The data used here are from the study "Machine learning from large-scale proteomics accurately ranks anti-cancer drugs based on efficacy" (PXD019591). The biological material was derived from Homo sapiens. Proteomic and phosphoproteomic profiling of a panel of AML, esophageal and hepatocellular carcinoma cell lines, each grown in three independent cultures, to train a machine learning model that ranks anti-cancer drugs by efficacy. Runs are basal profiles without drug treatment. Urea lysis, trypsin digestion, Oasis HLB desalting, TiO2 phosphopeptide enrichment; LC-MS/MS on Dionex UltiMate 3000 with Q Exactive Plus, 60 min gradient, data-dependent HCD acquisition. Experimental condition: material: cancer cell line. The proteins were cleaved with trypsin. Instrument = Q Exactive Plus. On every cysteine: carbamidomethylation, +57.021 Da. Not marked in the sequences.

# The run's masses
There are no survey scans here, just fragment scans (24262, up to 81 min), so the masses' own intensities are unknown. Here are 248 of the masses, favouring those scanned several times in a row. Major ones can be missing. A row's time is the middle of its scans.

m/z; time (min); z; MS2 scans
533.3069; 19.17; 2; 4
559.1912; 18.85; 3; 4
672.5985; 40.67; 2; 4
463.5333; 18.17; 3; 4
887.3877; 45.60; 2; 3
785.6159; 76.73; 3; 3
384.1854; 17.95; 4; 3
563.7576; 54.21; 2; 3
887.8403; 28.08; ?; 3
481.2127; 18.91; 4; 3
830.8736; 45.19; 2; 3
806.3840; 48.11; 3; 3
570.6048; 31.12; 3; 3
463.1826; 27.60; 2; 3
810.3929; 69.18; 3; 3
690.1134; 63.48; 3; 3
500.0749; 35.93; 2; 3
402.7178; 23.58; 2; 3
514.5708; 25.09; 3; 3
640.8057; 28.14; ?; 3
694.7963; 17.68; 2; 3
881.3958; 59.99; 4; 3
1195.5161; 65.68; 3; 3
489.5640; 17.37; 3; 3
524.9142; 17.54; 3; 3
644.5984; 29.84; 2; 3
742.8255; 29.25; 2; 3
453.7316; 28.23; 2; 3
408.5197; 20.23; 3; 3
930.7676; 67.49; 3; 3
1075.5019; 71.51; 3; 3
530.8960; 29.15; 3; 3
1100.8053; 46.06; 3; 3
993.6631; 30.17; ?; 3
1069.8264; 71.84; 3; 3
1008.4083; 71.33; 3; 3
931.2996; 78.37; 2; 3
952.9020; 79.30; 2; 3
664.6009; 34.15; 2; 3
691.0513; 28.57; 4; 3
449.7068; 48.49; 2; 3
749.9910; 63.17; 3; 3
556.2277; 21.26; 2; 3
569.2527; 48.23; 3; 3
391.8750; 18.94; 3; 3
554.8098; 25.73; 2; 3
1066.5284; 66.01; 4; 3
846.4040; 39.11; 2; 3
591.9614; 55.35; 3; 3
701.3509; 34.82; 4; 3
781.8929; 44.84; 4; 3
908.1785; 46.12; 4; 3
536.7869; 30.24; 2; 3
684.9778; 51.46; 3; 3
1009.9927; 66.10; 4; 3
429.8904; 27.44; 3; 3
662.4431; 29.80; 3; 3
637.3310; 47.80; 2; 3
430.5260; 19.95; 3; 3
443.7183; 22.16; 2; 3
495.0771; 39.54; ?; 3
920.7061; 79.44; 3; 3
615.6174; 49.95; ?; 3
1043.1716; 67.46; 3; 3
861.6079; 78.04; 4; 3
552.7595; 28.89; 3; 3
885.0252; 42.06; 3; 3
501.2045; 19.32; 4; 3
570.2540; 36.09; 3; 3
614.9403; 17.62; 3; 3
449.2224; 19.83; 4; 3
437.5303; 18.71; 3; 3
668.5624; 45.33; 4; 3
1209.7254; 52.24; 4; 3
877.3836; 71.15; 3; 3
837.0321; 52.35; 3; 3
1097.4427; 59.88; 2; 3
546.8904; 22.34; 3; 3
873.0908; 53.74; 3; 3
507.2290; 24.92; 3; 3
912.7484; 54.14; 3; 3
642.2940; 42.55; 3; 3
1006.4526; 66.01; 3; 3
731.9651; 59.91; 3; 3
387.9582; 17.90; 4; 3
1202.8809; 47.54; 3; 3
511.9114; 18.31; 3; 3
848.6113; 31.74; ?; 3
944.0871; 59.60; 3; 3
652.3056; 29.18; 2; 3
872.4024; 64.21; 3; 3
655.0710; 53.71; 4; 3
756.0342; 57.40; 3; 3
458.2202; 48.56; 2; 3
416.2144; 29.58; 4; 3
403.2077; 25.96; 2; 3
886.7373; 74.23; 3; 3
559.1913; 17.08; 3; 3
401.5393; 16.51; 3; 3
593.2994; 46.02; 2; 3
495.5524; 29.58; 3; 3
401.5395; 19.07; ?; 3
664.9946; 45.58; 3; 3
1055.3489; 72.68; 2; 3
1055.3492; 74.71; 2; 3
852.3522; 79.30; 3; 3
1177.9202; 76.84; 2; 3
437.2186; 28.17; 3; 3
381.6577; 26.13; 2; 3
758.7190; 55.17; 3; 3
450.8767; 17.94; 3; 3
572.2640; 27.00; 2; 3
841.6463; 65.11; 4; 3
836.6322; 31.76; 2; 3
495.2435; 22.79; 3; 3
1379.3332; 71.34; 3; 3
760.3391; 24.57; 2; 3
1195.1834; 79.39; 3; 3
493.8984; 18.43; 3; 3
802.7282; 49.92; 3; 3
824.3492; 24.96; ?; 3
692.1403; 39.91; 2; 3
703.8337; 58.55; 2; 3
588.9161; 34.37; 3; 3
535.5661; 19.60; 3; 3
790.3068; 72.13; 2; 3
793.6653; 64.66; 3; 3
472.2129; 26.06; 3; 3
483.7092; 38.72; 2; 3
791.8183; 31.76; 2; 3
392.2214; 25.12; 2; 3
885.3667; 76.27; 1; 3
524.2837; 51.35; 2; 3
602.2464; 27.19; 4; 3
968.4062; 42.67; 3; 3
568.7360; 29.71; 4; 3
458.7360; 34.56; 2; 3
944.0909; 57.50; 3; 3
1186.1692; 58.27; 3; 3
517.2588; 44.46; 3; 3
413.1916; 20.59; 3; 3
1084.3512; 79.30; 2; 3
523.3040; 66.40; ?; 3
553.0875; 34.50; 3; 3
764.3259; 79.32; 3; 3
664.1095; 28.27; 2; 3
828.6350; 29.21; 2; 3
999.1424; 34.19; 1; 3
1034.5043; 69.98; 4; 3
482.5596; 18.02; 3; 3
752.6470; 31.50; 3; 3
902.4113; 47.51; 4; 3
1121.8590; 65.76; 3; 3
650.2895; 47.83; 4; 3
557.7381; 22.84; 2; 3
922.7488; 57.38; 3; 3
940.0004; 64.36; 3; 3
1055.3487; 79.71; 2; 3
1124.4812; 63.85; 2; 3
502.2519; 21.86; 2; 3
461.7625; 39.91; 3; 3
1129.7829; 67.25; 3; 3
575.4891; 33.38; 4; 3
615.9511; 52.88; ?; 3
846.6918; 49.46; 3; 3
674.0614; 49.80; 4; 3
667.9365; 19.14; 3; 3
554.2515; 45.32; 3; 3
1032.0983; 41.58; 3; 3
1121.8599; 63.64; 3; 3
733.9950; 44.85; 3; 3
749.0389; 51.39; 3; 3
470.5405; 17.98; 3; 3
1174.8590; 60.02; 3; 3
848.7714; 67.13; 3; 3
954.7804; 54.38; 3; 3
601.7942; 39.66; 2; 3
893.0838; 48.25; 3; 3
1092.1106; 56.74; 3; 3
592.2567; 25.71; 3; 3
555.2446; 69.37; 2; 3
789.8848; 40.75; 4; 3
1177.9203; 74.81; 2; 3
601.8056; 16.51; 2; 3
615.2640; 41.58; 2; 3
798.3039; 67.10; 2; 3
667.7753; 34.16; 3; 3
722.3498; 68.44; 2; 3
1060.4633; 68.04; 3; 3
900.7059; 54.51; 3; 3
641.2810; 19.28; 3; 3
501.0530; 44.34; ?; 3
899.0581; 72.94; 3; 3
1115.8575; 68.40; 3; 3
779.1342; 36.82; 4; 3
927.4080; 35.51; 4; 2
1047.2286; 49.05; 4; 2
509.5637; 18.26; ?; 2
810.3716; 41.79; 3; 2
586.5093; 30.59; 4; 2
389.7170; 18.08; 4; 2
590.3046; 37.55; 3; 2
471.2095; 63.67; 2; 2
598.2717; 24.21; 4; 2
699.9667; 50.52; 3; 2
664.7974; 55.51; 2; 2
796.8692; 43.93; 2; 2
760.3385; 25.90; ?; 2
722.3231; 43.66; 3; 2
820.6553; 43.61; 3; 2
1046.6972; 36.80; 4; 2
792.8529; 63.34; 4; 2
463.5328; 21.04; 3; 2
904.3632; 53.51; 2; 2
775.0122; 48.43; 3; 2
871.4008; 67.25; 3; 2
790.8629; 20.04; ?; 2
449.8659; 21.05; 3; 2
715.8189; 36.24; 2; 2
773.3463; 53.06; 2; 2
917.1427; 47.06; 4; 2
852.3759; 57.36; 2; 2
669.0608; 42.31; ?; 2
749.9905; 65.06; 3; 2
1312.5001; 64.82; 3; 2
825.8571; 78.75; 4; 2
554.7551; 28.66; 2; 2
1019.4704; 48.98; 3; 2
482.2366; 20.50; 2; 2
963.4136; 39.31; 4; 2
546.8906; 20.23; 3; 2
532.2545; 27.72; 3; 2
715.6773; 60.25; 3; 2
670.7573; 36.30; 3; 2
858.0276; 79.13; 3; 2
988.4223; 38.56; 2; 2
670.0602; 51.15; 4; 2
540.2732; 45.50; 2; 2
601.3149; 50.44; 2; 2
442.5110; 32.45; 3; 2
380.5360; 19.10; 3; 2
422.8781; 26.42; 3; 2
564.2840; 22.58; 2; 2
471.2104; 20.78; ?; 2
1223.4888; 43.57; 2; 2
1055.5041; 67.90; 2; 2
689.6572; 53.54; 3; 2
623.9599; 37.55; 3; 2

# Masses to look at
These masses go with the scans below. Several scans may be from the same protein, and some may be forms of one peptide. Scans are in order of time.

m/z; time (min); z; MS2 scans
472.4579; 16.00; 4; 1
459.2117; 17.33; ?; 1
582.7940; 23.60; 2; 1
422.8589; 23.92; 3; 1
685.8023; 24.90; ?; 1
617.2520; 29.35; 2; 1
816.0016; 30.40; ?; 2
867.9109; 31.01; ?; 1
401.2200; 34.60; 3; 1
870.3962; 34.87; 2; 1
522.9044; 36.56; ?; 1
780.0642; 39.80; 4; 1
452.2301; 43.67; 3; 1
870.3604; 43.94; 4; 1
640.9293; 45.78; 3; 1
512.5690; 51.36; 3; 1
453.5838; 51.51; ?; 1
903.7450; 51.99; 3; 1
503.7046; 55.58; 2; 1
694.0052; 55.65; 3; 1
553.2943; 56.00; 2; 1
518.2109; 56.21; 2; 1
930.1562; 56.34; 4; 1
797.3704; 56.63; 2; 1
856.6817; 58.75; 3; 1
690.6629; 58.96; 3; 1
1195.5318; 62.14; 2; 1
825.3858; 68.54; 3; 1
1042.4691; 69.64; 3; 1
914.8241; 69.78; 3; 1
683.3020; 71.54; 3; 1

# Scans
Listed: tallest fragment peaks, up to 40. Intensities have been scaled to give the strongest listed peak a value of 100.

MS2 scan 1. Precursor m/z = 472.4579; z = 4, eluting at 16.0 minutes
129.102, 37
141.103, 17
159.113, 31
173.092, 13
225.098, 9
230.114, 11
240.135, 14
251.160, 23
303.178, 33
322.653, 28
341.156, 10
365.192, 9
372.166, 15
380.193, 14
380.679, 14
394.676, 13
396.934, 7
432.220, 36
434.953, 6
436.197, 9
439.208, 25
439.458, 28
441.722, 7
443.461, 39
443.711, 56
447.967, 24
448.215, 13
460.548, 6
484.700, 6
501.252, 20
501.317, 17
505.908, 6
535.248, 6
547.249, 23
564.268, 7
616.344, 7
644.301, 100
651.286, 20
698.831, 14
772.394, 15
Assignment: S(ph)VSHGSNHTQKPDEQR, 65% / SVS(ph)HGSNHTQKPDEQR, 30%
Peak identities, assuming the first: 225.098 is SH internal, 230.114 is TQ internal, 303.178 is y2, 322.653 is y5++, 380.193 is y9+++, 394.676 is b8-H3PO4++, 432.220 is y3, 441.722 is y7-H2O++, 447.967 is precursor-H3PO4++++, 448.215 is precursor-H3PO4++++ M+1, 501.252 is y8++, 547.249 is y4, 644.301 is y5, 651.286 is b7-H3PO4, 698.831 is y12++, 772.394 is y6

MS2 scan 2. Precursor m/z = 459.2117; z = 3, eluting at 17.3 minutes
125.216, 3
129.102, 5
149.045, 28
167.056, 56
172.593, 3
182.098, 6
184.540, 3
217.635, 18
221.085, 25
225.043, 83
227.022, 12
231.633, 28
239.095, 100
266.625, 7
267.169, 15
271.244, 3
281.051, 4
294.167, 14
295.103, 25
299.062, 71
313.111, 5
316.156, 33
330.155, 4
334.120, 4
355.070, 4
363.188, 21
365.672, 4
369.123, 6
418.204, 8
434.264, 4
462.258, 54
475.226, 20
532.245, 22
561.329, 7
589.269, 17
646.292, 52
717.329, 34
Assignment: RHS(ph)VVAGGGGGEGR, 99%
Peak identities: 182.098 is b3-H3PO4++, 231.633 is b4-H3PO4++, 266.625 is y6++, 294.167 is b2, 330.155 is b5++, 363.188 is b3-H3PO4, 365.672 is b6++, 418.204 is y4, 462.258 is b4-H3PO4, 475.226 is y5, 532.245 is y6, 561.329 is b5-H3PO4, 589.269 is y7, 646.292 is y8, 717.329 is y9

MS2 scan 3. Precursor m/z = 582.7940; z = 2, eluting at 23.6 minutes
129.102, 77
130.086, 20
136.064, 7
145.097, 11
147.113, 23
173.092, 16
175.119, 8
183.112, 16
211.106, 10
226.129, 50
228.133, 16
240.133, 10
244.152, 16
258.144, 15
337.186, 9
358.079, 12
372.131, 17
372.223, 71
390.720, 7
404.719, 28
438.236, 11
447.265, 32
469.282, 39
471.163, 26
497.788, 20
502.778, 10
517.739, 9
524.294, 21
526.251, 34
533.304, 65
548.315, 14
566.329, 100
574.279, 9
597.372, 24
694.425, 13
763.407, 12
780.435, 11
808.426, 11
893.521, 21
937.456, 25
Assignment: LNY(ph)KPPPQK, 99%
Peak identities: 129.102 is y1-H2O, 130.086 is y1-NH3, 147.113 is y1, 211.106 is b2-NH3, 228.133 is b2, 258.144 is y2-NH3, 358.079 is NY(ph) internal, 372.131 is Y(ph)K internal, 372.223 is y3, 471.163 is b3, 517.739 is y8-NH3++, 526.251 is y8++, 566.329 is y5, 574.279 is precursor-NH3++, 694.425 is y6, 937.456 is y7

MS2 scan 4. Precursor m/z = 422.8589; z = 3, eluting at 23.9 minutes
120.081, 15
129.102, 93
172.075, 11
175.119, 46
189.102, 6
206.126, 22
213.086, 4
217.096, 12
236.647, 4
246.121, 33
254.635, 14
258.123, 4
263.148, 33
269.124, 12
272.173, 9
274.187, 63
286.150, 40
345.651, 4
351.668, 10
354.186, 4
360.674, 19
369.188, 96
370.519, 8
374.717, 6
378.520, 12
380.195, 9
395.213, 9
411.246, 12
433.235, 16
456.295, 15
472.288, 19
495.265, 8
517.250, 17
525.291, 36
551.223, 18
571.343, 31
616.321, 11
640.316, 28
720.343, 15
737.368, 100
Assignment: S(ph)SFKPDNHVR, 50% / SS(ph)FKPDNHVR, 45%
Peak identities, assuming the first: 120.081 is imm(F), 175.119 is y1, 206.126 is y3++, 213.086 is PD internal, 254.635 is y4-NH3++, 263.148 is y4++, 274.187 is y2, 360.674 is y6-NH3++, 369.188 is y6++, 411.246 is y3, 433.235 is y7++, 525.291 is y4, 640.316 is y5, 720.343 is y6-NH3, 737.368 is y6

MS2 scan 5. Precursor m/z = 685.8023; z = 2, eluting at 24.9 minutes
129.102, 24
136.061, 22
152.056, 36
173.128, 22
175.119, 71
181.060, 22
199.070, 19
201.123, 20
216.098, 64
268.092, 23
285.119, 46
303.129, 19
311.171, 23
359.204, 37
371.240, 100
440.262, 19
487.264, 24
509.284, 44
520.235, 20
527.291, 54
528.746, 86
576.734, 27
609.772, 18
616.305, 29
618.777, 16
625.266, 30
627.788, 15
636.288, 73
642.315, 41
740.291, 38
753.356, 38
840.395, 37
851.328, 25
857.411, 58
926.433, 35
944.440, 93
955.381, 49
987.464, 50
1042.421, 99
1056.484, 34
Assignment: LSQSSQDSS(ph)PVR, 98%
Peak identities: 173.128 is a2, 175.119 is y1, 201.123 is b2, 216.098 is SQ internal, 285.119 is SQS-H2O internal, 303.129 is SQS internal, 311.171 is b3-H2O, 371.240 is y3, 440.262 is y4-H3PO4, 520.235 is y4-H2O, 527.291 is y5-H3PO4, 576.734 is y10-H2O++, 625.266 is y5, 642.315 is y6-H3PO4, 740.291 is y6, 851.328 is y7-NH3, 857.411 is y8-H3PO4, 944.440 is y9-H3PO4, 955.381 is y8, 1042.421 is y9

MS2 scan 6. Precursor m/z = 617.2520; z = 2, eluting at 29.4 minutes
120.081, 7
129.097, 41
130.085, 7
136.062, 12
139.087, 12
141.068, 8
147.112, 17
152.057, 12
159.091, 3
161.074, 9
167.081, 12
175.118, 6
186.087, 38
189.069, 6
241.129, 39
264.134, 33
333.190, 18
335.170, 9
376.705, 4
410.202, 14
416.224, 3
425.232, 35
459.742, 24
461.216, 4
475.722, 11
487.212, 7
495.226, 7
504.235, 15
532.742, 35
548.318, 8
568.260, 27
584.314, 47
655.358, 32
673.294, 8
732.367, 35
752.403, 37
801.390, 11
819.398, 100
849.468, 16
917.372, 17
Assignment: AGGMSDS(ph)SKWK, 90% / AGGMS(ph)DSSKWK, 5%
Peak identities, assuming the first: 130.085 is y1-NH3, 147.112 is y1, 159.091 is imm(W), 161.074 is GM-CO internal, 186.087 is b3, 189.069 is GM internal, 333.190 is y2, 410.202 is y7-H3PO4++, 475.722 is y8-H3PO4++, 504.235 is y9-H3PO4++, 532.742 is y10-H3PO4++, 548.318 is y4, 568.260 is precursor-H3PO4++, 732.367 is y6-H3PO4, 819.398 is y7-H3PO4, 917.372 is y7

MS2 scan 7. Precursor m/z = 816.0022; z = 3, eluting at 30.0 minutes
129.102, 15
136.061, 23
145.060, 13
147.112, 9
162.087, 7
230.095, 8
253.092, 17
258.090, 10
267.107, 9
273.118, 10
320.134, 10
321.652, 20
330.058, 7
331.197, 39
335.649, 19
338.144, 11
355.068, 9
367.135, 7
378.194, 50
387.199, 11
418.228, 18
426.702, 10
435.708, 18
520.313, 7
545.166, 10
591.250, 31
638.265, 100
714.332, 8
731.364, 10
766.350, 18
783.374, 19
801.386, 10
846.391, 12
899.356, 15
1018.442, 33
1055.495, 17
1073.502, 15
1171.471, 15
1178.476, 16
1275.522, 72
Assignment: HEAPSS(ph)PISGQPCGDDQNASPSK, 70% / HEAPS(ph)SPISGQPCGDDQNASPSK, 25%
Peak identities, assuming the first: 129.102 is y1-H2O, 145.060 is SG internal, 147.112 is y1, 230.095 is PC-CO internal, 258.090 is PC internal, 267.107 is b2, 273.118 is SGQ internal, 320.134 is b3-H2O, 331.197 is y3, 338.144 is b3, 418.228 is y4, 545.166 is PCGDD internal, 591.250 is b6-H3PO4, 638.265 is y12++, 714.332 is y7-NH3, 731.364 is y7, 801.386 is b8-H3PO4, 846.391 is y8, 899.356 is b8, 1018.442 is y10, 1073.502 is b11-H3PO4, 1171.471 is b11, 1178.476 is y11, 1275.522 is y12

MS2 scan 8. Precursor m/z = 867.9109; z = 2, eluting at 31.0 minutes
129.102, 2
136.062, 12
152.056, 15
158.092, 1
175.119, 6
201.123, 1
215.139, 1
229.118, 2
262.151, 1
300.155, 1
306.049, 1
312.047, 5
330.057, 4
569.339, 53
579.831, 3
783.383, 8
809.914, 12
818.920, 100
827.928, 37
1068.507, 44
Assignment: VEAEAGGSGART(ph)PPLSR, 80% / VEAEAGGS(ph)GARTPPLSR, 5%
Peak identities, assuming the first: 158.092 is y1-NH3, 175.119 is y1, 201.123 is a2, 229.118 is b2, 262.151 is y2, 300.155 is b3, 569.339 is y5, 818.920 is precursor-H3PO4++, 1068.507 is b12-H3PO4

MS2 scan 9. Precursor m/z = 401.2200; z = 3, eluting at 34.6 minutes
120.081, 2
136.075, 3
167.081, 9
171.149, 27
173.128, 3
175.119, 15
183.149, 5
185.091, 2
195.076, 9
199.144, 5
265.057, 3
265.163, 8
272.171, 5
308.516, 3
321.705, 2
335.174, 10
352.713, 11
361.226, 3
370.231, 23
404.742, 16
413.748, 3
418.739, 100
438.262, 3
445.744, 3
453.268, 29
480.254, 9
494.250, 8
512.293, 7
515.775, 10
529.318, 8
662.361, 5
Assignment: VVPS(ph)PLPTRR, 99%
Peak identities: 171.149 is a2, 175.119 is y1, 199.144 is b2, 265.057 is PS(ph) internal, 265.163 is y4++, 321.705 is y5++, 335.174 is y8+++, 361.226 is y6-H2O++, 370.231 is y6++, 404.742 is y7-H3PO4++, 453.268 is y8-H3PO4++, 512.293 is y4-NH3, 529.318 is y4

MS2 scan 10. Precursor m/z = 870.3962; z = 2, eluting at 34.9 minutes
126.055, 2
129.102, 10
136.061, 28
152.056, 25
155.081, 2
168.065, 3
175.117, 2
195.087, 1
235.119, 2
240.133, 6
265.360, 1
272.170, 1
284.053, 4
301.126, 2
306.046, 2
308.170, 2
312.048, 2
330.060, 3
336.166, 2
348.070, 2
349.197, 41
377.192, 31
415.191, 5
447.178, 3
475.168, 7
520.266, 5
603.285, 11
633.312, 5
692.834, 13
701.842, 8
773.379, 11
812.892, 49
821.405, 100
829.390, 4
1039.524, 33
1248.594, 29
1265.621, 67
Assignment: S(ph)LGHPEPLSNGRPQGN, 90%
Peak identities: 195.087 is GH internal, 235.119 is HP internal, 240.133 is b3-H3PO4, 308.170 is LGH internal, 377.192 is b4-H3PO4, 415.191 is y4, 475.168 is b4, 520.266 is y10++, 603.285 is b6-H3PO4, 633.312 is y12++, 692.834 is y13-H2O++, 701.842 is y13++, 821.405 is precursor-H3PO4++, 829.390 is y8, 1039.524 is y10, 1248.594 is y12-NH3, 1265.621 is y12

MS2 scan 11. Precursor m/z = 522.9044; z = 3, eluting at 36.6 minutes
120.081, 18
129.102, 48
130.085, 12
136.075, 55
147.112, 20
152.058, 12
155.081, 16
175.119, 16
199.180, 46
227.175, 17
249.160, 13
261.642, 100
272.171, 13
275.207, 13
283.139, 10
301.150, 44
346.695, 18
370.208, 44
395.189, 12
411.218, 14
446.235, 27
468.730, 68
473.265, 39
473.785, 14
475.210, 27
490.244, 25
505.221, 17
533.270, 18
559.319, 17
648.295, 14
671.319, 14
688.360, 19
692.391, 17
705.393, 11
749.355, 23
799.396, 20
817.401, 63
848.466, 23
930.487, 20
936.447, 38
Assignment: HRLDLGEDYPS(ph)GK, 99%
Peak identities: 129.102 is y1-H2O, 130.085 is y1-NH3, 136.075 is imm(Y), 147.112 is y1, 261.642 is b4++, 346.695 is b6++, 370.208 is y4-H3PO4, 411.218 is b7++, 468.730 is b8++, 490.244 is precursor-H3PO4+++, 533.270 is y5-H3PO4, 648.295 is y6-H3PO4, 692.391 is b6, 936.447 is b8

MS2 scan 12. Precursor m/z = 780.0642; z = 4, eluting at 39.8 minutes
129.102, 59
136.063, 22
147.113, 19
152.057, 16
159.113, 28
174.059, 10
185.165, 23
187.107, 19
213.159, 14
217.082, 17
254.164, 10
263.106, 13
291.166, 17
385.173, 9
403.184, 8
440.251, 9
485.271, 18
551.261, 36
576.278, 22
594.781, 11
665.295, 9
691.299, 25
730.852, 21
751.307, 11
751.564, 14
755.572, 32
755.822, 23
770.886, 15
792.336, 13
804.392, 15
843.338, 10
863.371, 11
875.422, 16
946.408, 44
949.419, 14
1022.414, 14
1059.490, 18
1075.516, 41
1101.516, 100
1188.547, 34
Assignment: (ac)-MNNKFDALKDDDS(ph)GDHDQNEENSTQK, 90%
Peak identities: 129.102 is y1-H2O, 147.113 is y1, 174.059 is b1, 665.295 is y11++, 751.307 is y13++, 755.572 is precursor-H3PO4++++, 755.822 is precursor-H3PO4++++ M+1, 792.336 is b6, 843.338 is y15-H3PO4++, 863.371 is b7, 949.419 is y8, 1022.414 is y18-H3PO4++

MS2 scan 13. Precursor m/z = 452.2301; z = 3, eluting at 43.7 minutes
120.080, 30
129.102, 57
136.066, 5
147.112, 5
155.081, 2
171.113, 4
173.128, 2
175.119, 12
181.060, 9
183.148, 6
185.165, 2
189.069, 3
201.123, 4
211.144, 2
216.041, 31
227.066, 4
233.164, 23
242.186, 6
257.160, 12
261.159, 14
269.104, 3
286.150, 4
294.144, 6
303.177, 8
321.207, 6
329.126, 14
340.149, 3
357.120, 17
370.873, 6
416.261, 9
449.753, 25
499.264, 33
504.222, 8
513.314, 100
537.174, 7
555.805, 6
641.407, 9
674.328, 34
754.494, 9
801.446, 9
Assignment: EDLY(ph)LKPIQR, 99%
Peak identities: 175.119 is y1, 216.041 is imm(Y(ph)), 227.066 is b2-H2O, 257.160 is y4++, 286.150 is y2-NH3, 303.177 is y2, 321.207 is y5++, 340.149 is b3-H2O, 370.873 is y8+++, 416.261 is y3, 499.264 is y7++, 513.314 is y4, 555.805 is y8++, 641.407 is y5, 754.494 is y6

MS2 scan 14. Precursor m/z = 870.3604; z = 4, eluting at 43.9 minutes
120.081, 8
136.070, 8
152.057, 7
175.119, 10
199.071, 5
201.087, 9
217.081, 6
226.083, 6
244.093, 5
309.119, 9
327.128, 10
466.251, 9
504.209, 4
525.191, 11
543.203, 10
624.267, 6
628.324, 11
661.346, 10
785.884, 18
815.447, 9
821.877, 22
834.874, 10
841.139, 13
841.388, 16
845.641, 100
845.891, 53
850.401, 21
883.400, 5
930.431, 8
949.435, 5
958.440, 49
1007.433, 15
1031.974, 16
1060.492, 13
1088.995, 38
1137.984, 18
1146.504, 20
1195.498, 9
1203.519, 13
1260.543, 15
Assignment: ESQDTVAENDDGGFSEEWEAQRDS(ph)HLGPHR, 90%
Peak identities: 120.081 is imm(F), 175.119 is y1, 199.071 is b2-H2O, 201.087 is AE internal, 217.081 is b2, 244.093 is QD internal, 327.128 is b3-H2O, 466.251 is y4, 543.203 is b5-H2O, 628.324 is y11-H3PO4++, 785.884 is y13-H3PO4++, 834.874 is y13++, 850.401 is y14-H3PO4++, 883.400 is y7, 958.440 is y16-H3PO4++, 1007.433 is y16++, 1031.974 is y17-H3PO4++, 1060.492 is y18-H3PO4++, 1088.995 is y19-H3PO4++, 1137.984 is y19++, 1146.504 is y20-H3PO4++, 1195.498 is y20++

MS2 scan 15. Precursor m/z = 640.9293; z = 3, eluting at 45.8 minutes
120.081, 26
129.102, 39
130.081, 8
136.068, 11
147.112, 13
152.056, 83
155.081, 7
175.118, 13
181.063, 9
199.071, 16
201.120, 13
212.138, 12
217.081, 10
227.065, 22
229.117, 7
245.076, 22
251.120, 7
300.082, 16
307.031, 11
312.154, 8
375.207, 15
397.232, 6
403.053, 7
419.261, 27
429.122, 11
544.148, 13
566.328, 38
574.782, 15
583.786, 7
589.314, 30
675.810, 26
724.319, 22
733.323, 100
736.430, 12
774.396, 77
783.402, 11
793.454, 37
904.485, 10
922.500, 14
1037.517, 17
Assignment: EDIDS(ph)DEDEGGLFGSKK, 99%
Peak identities: 120.081 is imm(F), 129.102 is y1-H2O, 147.112 is y1, 217.081 is a2, 227.065 is b2-H2O, 229.117 is DI internal, 245.076 is b2, 397.232 is y8++, 419.261 is y4, 566.328 is y5, 574.782 is y11-H2O++, 583.786 is y11++, 675.810 is y13-H3PO4++, 733.323 is y14-H3PO4++, 736.430 is y7, 793.454 is y8, 904.485 is y9-H2O, 922.500 is y9, 1037.517 is y10

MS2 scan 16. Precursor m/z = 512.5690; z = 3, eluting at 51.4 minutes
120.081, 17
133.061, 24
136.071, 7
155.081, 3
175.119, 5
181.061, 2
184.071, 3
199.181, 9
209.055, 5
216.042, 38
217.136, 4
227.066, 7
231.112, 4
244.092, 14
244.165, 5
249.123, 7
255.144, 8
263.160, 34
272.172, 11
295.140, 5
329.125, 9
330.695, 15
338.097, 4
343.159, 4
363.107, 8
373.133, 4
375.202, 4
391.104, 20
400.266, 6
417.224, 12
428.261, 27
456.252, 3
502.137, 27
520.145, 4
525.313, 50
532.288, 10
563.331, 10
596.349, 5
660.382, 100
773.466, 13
Assignment: DQEFY(ph)IPYRPK, 99%
Peak identities: 120.081 is imm(F), 216.042 is imm(Y(ph)), 227.066 is b2-NH3, 244.092 is b2, 244.165 is y2, 330.695 is y5++, 373.133 is b3, 400.266 is y3, 417.224 is PYR internal, 502.137 is EFY(ph)-H2O internal, 520.145 is EFY(ph) internal, 563.331 is y4, 660.382 is y5, 773.466 is y6

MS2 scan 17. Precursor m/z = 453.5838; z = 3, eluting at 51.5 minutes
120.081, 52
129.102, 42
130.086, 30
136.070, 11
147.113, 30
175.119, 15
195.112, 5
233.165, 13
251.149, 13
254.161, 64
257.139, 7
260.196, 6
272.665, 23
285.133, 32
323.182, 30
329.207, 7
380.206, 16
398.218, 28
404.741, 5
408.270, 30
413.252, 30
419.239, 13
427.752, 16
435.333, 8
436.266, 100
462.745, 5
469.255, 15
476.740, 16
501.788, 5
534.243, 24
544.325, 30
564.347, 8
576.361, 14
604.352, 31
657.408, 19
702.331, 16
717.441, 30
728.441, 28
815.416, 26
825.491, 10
Assignment: RPS(ph)LPALHFIK, 99%
Peak identities: 120.081 is imm(F), 129.102 is y1-H2O, 130.086 is y1-NH3, 147.113 is y1, 251.149 is LH internal, 254.161 is b2, 257.139 is HF-CO internal, 260.196 is y2, 272.665 is y4++, 285.133 is HF internal, 323.182 is b3-H3PO4, 329.207 is y5++, 398.218 is LHF internal, 404.741 is y7-NH3++, 413.252 is y7++, 419.239 is PALH internal, 427.752 is b8-H3PO4++, 436.266 is b4-H3PO4, 469.255 is ALHF internal, 476.740 is b8++, 534.243 is b4, 544.325 is y4, 604.352 is b6-H3PO4, 657.408 is y5, 702.331 is b6, 717.441 is b7-H3PO4, 728.441 is y6, 815.416 is b7, 825.491 is y7

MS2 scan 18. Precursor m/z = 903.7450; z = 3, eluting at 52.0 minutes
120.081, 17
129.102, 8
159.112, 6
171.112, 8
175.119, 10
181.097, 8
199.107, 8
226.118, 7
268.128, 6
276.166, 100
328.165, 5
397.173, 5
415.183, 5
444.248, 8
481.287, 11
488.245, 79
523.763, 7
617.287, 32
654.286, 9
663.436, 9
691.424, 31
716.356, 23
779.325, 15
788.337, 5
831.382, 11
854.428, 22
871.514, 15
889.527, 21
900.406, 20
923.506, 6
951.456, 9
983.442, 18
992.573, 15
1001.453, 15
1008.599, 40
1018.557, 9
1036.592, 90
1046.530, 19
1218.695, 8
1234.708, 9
Assignment: LGPGRPLPTFPTSECTS(ph)DVEPDTR, 95%
Peak identities: 120.081 is imm(F), 171.112 is b2, 175.119 is y1, 181.097 is PT-H2O internal, 199.107 is PT internal, 276.166 is y2, 415.183 is PTSE internal, 481.287 is b5, 488.245 is y4, 617.287 is y5, 691.424 is b7, 716.356 is y6, 788.337 is y14-H3PO4++, 831.382 is y7, 871.514 is b9-H2O, 889.527 is b9, 900.406 is y8-H3PO4, 1001.453 is y9-H3PO4, 1008.599 is a10, 1036.592 is b10

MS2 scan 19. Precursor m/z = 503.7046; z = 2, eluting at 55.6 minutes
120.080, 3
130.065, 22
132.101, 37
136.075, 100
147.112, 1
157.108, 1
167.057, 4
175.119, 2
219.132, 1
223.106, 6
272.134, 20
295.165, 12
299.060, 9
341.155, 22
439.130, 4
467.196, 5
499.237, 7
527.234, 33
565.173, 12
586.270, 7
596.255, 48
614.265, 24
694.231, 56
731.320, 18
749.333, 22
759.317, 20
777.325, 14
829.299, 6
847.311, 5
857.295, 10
Assignment: RDS(ph)WSYI, 99%
Peak identities: 132.101 is y1, 136.075 is imm(Y), 272.134 is b2, 295.165 is y2, 341.155 is b3-H3PO4, 439.130 is b3, 527.234 is b4-H3PO4, 614.265 is b5-H3PO4, 694.231 is b5-H2O, 777.325 is b6-H3PO4, 857.295 is b6-H2O

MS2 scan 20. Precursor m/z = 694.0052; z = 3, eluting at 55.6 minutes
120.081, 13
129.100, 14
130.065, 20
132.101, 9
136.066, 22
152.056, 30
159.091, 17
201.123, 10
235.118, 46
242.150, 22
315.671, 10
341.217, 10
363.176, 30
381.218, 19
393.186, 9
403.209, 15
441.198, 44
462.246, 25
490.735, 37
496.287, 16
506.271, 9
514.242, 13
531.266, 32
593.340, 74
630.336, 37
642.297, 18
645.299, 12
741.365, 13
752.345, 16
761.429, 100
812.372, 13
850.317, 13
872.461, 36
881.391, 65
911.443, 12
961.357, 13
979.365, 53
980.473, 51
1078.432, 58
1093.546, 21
Assignment: S(ph)PNREWEVLQPAPHQVI, 99%
Peak identities: 132.101 is y1, 159.091 is imm(W), 235.118 is PH internal, 242.150 is LQ internal, 341.217 is y3-H2O, 363.176 is PHQ internal, 381.218 is y7++, 403.209 is PAPH internal, 441.198 is b7-H3PO4++, 462.246 is PHQV internal, 490.735 is b8-H3PO4++, 496.287 is y4, 531.266 is PAPHQ internal, 593.340 is y5, 630.336 is PAPHQV internal, 752.345 is b6-H3PO4, 761.429 is y7, 812.372 is PNREWE internal, 850.317 is b6, 872.461 is y8-NH3, 881.391 is b7-H3PO4, 961.357 is b7-H2O, 979.365 is b7, 1078.432 is b8, 1093.546 is b9-H3PO4

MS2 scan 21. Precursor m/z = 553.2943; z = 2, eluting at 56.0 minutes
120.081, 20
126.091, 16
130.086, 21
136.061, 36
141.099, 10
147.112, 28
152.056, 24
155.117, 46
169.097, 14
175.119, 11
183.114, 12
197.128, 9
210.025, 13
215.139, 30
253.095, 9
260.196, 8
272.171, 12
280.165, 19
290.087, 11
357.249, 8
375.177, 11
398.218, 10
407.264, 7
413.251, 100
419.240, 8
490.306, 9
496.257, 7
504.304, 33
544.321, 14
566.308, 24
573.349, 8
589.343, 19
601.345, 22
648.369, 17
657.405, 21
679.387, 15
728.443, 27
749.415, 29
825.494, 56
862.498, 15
Compared with scan 17, this peptide measures about 253.16 Da lighter. The peaks in common include scan 17's y1, y2, y4, y5, y6, y7 and y7++.
Assignment: S(ph)LPALHFIK, 99%
Peak identities: 120.081 is imm(F), 130.086 is y1-NH3, 147.112 is y1, 169.097 is PA internal, 183.114 is b2-H3PO4, 253.095 is a2, 260.196 is y2, 280.165 is b3-H3PO4, 398.218 is LHF internal, 407.264 is y3, 413.251 is y7++, 419.240 is PALH internal, 504.304 is precursor-H3PO4++, 544.321 is y4, 566.308 is PALHF internal, 601.345 is b6-H3PO4, 657.405 is y5, 679.387 is PALHFI internal, 728.443 is y6, 825.494 is y7

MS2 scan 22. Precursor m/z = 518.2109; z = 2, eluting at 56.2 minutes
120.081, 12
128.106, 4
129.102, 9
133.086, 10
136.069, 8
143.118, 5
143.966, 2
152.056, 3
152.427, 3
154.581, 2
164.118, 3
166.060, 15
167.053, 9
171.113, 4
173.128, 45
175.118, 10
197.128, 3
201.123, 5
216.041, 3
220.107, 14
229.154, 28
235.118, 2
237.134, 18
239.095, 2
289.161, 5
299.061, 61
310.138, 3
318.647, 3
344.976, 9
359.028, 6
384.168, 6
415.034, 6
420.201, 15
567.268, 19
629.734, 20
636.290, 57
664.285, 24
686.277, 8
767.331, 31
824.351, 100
Assignment: LGMS(ph)FMNR, 99%
Peak identities: 120.081 is imm(F), 143.118 is a2, 171.113 is b2, 175.118 is y1, 289.161 is y2, 318.647 is y5-H3PO4++, 384.168 is y6-H3PO4++, 420.201 is y3, 567.268 is y4, 636.290 is y5-H3PO4, 767.331 is y6-H3PO4, 824.351 is y7-H3PO4

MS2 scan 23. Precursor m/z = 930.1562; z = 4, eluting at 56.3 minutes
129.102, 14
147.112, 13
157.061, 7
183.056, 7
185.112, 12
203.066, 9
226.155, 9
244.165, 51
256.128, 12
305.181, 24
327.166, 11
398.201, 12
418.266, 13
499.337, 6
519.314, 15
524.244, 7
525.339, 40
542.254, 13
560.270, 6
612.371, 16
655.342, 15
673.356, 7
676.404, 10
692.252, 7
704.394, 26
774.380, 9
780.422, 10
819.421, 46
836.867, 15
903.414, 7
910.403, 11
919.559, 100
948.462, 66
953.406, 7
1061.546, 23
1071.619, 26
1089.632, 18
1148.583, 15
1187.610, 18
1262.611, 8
Assignment: SDSS(ph)EGFLQLPHQDSQDSSSVGSNSLEDGQTLGTK, 25% / SDS(ph)SEGFLQLPHQDSQDSSSVGSNSLEDGQTLGTK, 20% / SDSSEGFLQLPHQDSQDSSS(ph)VGSNSLEDGQTLGTK, 10% / SDSSEGFLQLPHQDS(ph)QDSSSVGSNSLEDGQTLGTK, 10%
Peak identities, assuming the first: 129.102 is y1-H2O, 147.112 is y1, 203.066 is b2, 305.181 is y3, 418.266 is y4, 519.314 is y5, 692.252 is b7-H3PO4, 704.394 is y7, 819.421 is y8, 948.462 is y9, 1061.546 is y10, 1148.583 is y11, 1262.611 is y12

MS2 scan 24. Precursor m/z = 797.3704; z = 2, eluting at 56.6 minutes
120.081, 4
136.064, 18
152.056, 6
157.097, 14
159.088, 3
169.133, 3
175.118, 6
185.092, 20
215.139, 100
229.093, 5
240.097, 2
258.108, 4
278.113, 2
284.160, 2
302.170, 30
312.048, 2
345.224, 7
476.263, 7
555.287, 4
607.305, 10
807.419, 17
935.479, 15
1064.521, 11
Assignment: unidentified

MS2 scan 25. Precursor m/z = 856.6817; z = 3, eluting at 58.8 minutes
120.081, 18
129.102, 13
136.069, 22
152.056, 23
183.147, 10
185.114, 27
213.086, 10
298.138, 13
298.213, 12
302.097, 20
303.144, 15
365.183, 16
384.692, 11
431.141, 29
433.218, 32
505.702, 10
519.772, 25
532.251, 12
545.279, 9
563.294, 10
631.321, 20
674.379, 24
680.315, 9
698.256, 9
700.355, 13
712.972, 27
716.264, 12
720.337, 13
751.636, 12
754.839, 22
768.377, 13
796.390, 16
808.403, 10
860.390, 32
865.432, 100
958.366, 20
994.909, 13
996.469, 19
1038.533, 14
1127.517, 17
Assignment: LSDPPTS(ph)PSS(ph)PSQMMPHVQTHF, 50% / LS(ph)DPPTSPSS(ph)PSQMMPHVQTHF, 15% / LSDPPT(ph)SPSS(ph)PSQMMPHVQTHF, 10%
Peak identities, assuming the first: 120.081 is imm(F), 213.086 is DP internal, 298.138 is b3-H2O, 303.144 is y2, 384.692 is y6++, 433.218 is y7++, 532.251 is y4, 563.294 is PHVQT internal, 631.321 is y5, 700.355 is PHVQTH internal, 720.337 is y12++, 751.636 is y19+++, 754.839 is y13-H3PO4++, 768.377 is y6, 865.432 is y7, 996.469 is y8, 1127.517 is y9

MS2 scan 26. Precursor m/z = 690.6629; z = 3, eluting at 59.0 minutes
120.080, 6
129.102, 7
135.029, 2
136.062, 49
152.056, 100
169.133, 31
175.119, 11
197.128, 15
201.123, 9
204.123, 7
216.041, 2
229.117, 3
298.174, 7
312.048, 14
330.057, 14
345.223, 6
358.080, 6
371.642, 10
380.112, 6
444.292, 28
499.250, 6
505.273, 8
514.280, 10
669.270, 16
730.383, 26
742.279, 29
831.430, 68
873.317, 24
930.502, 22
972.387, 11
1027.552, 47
Assignment: PSSINY(ph)MVAPVTGNDVGIR, 95%
Peak identities: 169.133 is PV-CO internal, 175.119 is y1, 197.128 is PV internal, 201.123 is SI internal, 216.041 is imm(Y(ph)), 298.174 is PVT internal, 345.223 is y3, 358.080 is NY(ph) internal, 444.292 is y4, 499.250 is b5, 505.273 is y10-H2O++, 514.280 is y10++, 730.383 is y7, 742.279 is b6, 831.430 is y8, 873.317 is b7, 930.502 is y9, 972.387 is b8, 1027.552 is y10

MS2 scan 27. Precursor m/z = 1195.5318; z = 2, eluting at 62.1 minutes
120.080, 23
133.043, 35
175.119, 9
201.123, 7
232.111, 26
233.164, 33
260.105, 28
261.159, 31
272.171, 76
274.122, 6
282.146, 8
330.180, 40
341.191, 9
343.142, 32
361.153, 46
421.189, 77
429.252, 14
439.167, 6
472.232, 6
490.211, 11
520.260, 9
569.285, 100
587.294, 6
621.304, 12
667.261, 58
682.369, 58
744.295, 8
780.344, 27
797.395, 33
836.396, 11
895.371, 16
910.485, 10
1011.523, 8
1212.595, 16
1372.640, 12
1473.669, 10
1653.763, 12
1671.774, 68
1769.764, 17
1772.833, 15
Assignment: FICVTPTTCSNTIDLPMS(ph)PR, 99%
Peak identities: 120.080 is imm(F), 133.043 is imm(C(cam)), 175.119 is y1, 201.123 is VT internal, 232.111 is CV-CO internal, 233.164 is a2, 260.105 is CV internal, 261.159 is b2, 272.171 is y2, 274.122 is IC internal, 341.191 is y3-H3PO4, 343.142 is CVT-H2O internal, 361.153 is CVT internal, 421.189 is b3, 439.167 is y3, 472.232 is y4-H3PO4, 520.260 is b4, 569.285 is y5-H3PO4, 621.304 is b5, 667.261 is y5, 682.369 is y6-H3PO4, 780.344 is y6, 797.395 is y7-H3PO4, 836.396 is y15-H3PO4++, 895.371 is y7, 910.485 is y8-H3PO4, 1011.523 is y9-H3PO4, 1212.595 is y11-H3PO4, 1372.640 is y12-H3PO4, 1473.669 is y13-H3PO4, 1671.774 is y15-H3PO4, 1769.764 is y15, 1772.833 is y16-H3PO4

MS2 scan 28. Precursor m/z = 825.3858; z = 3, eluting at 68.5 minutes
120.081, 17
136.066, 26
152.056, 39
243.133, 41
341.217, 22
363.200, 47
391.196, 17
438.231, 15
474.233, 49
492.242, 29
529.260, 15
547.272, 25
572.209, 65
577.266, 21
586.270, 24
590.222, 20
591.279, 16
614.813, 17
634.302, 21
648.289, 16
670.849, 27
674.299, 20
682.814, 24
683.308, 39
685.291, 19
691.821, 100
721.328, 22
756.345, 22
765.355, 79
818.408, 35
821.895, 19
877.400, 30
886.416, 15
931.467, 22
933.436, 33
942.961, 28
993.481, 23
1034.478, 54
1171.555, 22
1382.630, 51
Assignment: (pyro)-QPS(ph)LTLELFPNHTDNLNSSQR, 99%
Peak identities: 120.081 is imm(F), 243.133 is LE internal, 391.196 is b4-H3PO4, 492.242 is b5-H3PO4, 572.209 is b5-H2O, 577.266 is y10-H2O++, 586.270 is y10++, 590.222 is b5, 591.279 is y5, 682.814 is y12-H2O++, 683.308 is y12-NH3++, 685.291 is b6-H2O, 691.821 is y12++, 756.345 is y13-H2O++, 765.355 is y13++, 818.408 is y7, 821.895 is y14++, 877.400 is y15-H2O++, 886.416 is y15++, 933.436 is y8, 942.961 is y16++, 993.481 is y17++, 1034.478 is y9, 1171.555 is y10, 1382.630 is y12

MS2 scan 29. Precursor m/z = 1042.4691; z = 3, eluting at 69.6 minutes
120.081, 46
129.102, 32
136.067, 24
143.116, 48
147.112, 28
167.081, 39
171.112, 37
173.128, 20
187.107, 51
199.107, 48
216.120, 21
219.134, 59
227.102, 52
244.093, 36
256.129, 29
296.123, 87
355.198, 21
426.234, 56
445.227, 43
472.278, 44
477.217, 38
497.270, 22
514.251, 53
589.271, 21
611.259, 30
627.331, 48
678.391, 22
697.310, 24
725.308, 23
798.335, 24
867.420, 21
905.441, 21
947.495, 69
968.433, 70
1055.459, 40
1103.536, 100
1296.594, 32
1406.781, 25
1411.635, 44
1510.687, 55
Assignment: GISEDSHLESLQDVGQSAAPTFMIS(ph)PETV, 90%
Peak identities: 120.081 is imm(F), 143.116 is a2, 171.112 is b2, 199.107 is PT internal, 219.134 is y2, 227.102 is PE internal, 244.093 is QD internal, 445.227 is y4, 477.217 is PTFM internal, 514.251 is y5-H3PO4, 627.331 is y6-H3PO4, 697.310 is b13-H2O++, 725.308 is y6, 905.441 is y8-H3PO4, 968.433 is b9, 1055.459 is b10, 1103.536 is y10-H3PO4, 1296.594 is b12, 1411.635 is b13, 1510.687 is b14

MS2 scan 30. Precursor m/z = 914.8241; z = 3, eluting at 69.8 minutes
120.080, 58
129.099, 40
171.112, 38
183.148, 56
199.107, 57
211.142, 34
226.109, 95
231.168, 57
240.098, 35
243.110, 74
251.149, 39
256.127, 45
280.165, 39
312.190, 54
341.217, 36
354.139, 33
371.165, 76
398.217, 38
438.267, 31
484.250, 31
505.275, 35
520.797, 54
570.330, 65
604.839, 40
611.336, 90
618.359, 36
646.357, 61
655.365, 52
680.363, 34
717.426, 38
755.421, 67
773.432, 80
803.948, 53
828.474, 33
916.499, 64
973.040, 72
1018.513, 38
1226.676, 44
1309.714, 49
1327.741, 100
Assignment: TPLPNLHPGLVSTPIS(ph)PQLVNQQLV, 70% / TPLPNLHPGLVS(ph)TPISPQLVNQQLV, 10% / TPLPNLHPGLVST(ph)PISPQLVNQQLV, 5%
Peak identities, assuming the first: 171.112 is a2, 183.148 is PL-CO internal, 199.107 is b2, 211.142 is PL internal, 231.168 is y2, 243.110 is NQ internal, 251.149 is LH internal, 312.190 is b3, 341.217 is y3-H2O, 371.165 is NQQ internal, 438.267 is LPNL internal, 484.250 is NQQL internal, 505.275 is b5-H2O, 520.797 is b10++, 570.330 is b11++, 604.839 is b12-H2O++, 618.359 is b6-H2O, 655.365 is b13-H2O++, 755.421 is b7-H2O, 773.432 is b7, 803.948 is b16-H3PO4++, 916.499 is b18-H3PO4++, 973.040 is b19-H3PO4++, 1226.676 is b12, 1309.714 is b13-H2O, 1327.741 is b13

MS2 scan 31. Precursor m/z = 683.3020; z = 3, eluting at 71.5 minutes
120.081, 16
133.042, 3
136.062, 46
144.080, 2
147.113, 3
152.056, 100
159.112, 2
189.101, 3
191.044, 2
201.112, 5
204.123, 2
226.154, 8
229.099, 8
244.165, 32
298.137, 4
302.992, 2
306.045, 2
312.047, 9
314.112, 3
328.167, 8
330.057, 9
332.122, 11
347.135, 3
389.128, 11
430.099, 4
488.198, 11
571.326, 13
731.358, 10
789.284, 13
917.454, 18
Assignment: S(ph)FDMGGETLLSVCPMVPK, 90%
Peak identities: 120.081 is imm(F), 133.042 is imm(C(cam)), 147.113 is y1, 226.154 is y2-H2O, 244.165 is y2, 328.167 is PMV internal, 332.122 is b3-H3PO4, 347.135 is SVC internal, 389.128 is CPM internal, 430.099 is b3, 488.198 is VCPM internal, 571.326 is y5, 731.358 is y6, 917.454 is y8

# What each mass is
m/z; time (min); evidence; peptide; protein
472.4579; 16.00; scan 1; S(ph)VSHGSNHTQKPDEQR (site uncertain); PRRC2C
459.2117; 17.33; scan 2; RHS(ph)VVAGGGGGEGR; LARP1
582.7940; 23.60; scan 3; LNY(ph)KPPPQK; ARHGDIB
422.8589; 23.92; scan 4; S(ph)SFKPDNHVR (site uncertain); PRRC2C
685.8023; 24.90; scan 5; LSQSSQDSS(ph)PVR; KAT7
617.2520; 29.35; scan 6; AGGMSDS(ph)SKWK (site uncertain); GBF1
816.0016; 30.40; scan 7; HEAPSS(ph)PISGQPCGDDQNASPSK (site uncertain); NCOR1
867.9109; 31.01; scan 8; VEAEAGGSGART(ph)PPLSR (site uncertain); TSC22D4
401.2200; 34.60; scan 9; VVPS(ph)PLPTRR; CARHSP1
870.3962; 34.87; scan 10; S(ph)LGHPEPLSNGRPQGN; PSEN1
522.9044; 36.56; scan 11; HRLDLGEDYPS(ph)GK; DHX15
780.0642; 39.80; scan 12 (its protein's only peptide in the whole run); (ac)-MNNKFDALKDDDS(ph)GDHDQNEENSTQK; EIF4E2 (rests on one peptide)
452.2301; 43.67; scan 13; EDLY(ph)LKPIQR; EEF2
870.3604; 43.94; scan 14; ESQDTVAENDDGGFSEEWEAQRDS(ph)HLGPHR; PSEN1
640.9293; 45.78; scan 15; EDIDS(ph)DEDEGGLFGSKK; MPHOSPH10
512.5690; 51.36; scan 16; DQEFY(ph)IPYRPK; DDX54
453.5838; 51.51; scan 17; RPS(ph)LPALHFIK; ABL1
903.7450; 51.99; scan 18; LGPGRPLPTFPTSECTS(ph)DVEPDTR; DDX54
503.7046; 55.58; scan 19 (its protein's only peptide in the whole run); RDS(ph)WSYI; ITGA4 (rests on one peptide)
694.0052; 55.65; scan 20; S(ph)PNREWEVLQPAPHQVI; NCOR1
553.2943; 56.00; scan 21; S(ph)LPALHFIK; ABL1
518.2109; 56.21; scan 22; LGMS(ph)FMNR; LNPEP
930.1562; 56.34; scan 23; SDSS(ph)EGFLQLPHQDSQDSSSVGSNSLEDGQTLGTK (only a guess); CCDC88A, if the peptide is right
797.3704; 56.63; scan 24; no label; -
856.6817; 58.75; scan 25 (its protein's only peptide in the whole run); LSDPPTS(ph)PSS(ph)PSQMMPHVQTHF (only a guess); MTM1, if the peptide is right (rests on one peptide)
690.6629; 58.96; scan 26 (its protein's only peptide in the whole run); PSSINY(ph)MVAPVTGNDVGIR; SDCBP (rests on one peptide)
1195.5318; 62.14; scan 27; FICVTPTTCSNTIDLPMS(ph)PR; STAT3
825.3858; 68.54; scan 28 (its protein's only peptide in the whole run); (pyro)-QPS(ph)LTLELFPNHTDNLNSSQR; RALGAPB (rests on one peptide)
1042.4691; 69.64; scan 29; GISEDSHLESLQDVGQSAAPTFMIS(ph)PETV; MAP4
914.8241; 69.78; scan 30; TPLPNLHPGLVSTPIS(ph)PQLVNQQLV (site uncertain); SATB1
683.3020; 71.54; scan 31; S(ph)FDMGGETLLSVCPMVPK; KCNQ5 (or a close relative)

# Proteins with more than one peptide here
- Scans 1 and 4: 2 peptides of Protein PRRC2C (PRRC2C, Q9Y520). These scans cover residues 924-939 and 1303-1312 of its 2896 residues.
- Scans 7 and 20: 2 peptides of Nuclear receptor corepressor 1 (NCOR1, O75376). These scans cover residues 153-175 and 999-1015 of its 2440 residues.
- Scans 10 and 14: 2 peptides of Presenilin-1 (PSEN1, P49768). These scans cover residues 43-58 and 323-352 of its 467 residues.
- Scans 16 and 18: 2 peptides of ATP-dependent RNA helicase DDX54 (DDX54, Q8TDD1). These scans cover residues 59-82 and 677-687 of its 881 residues.
- Scans 17 and 21: 2 peptides of Isoform IB of Tyrosine-protein kinase ABL1 (ABL1, P00519-2). These scans cover residues 14-24 of its 1149 residues.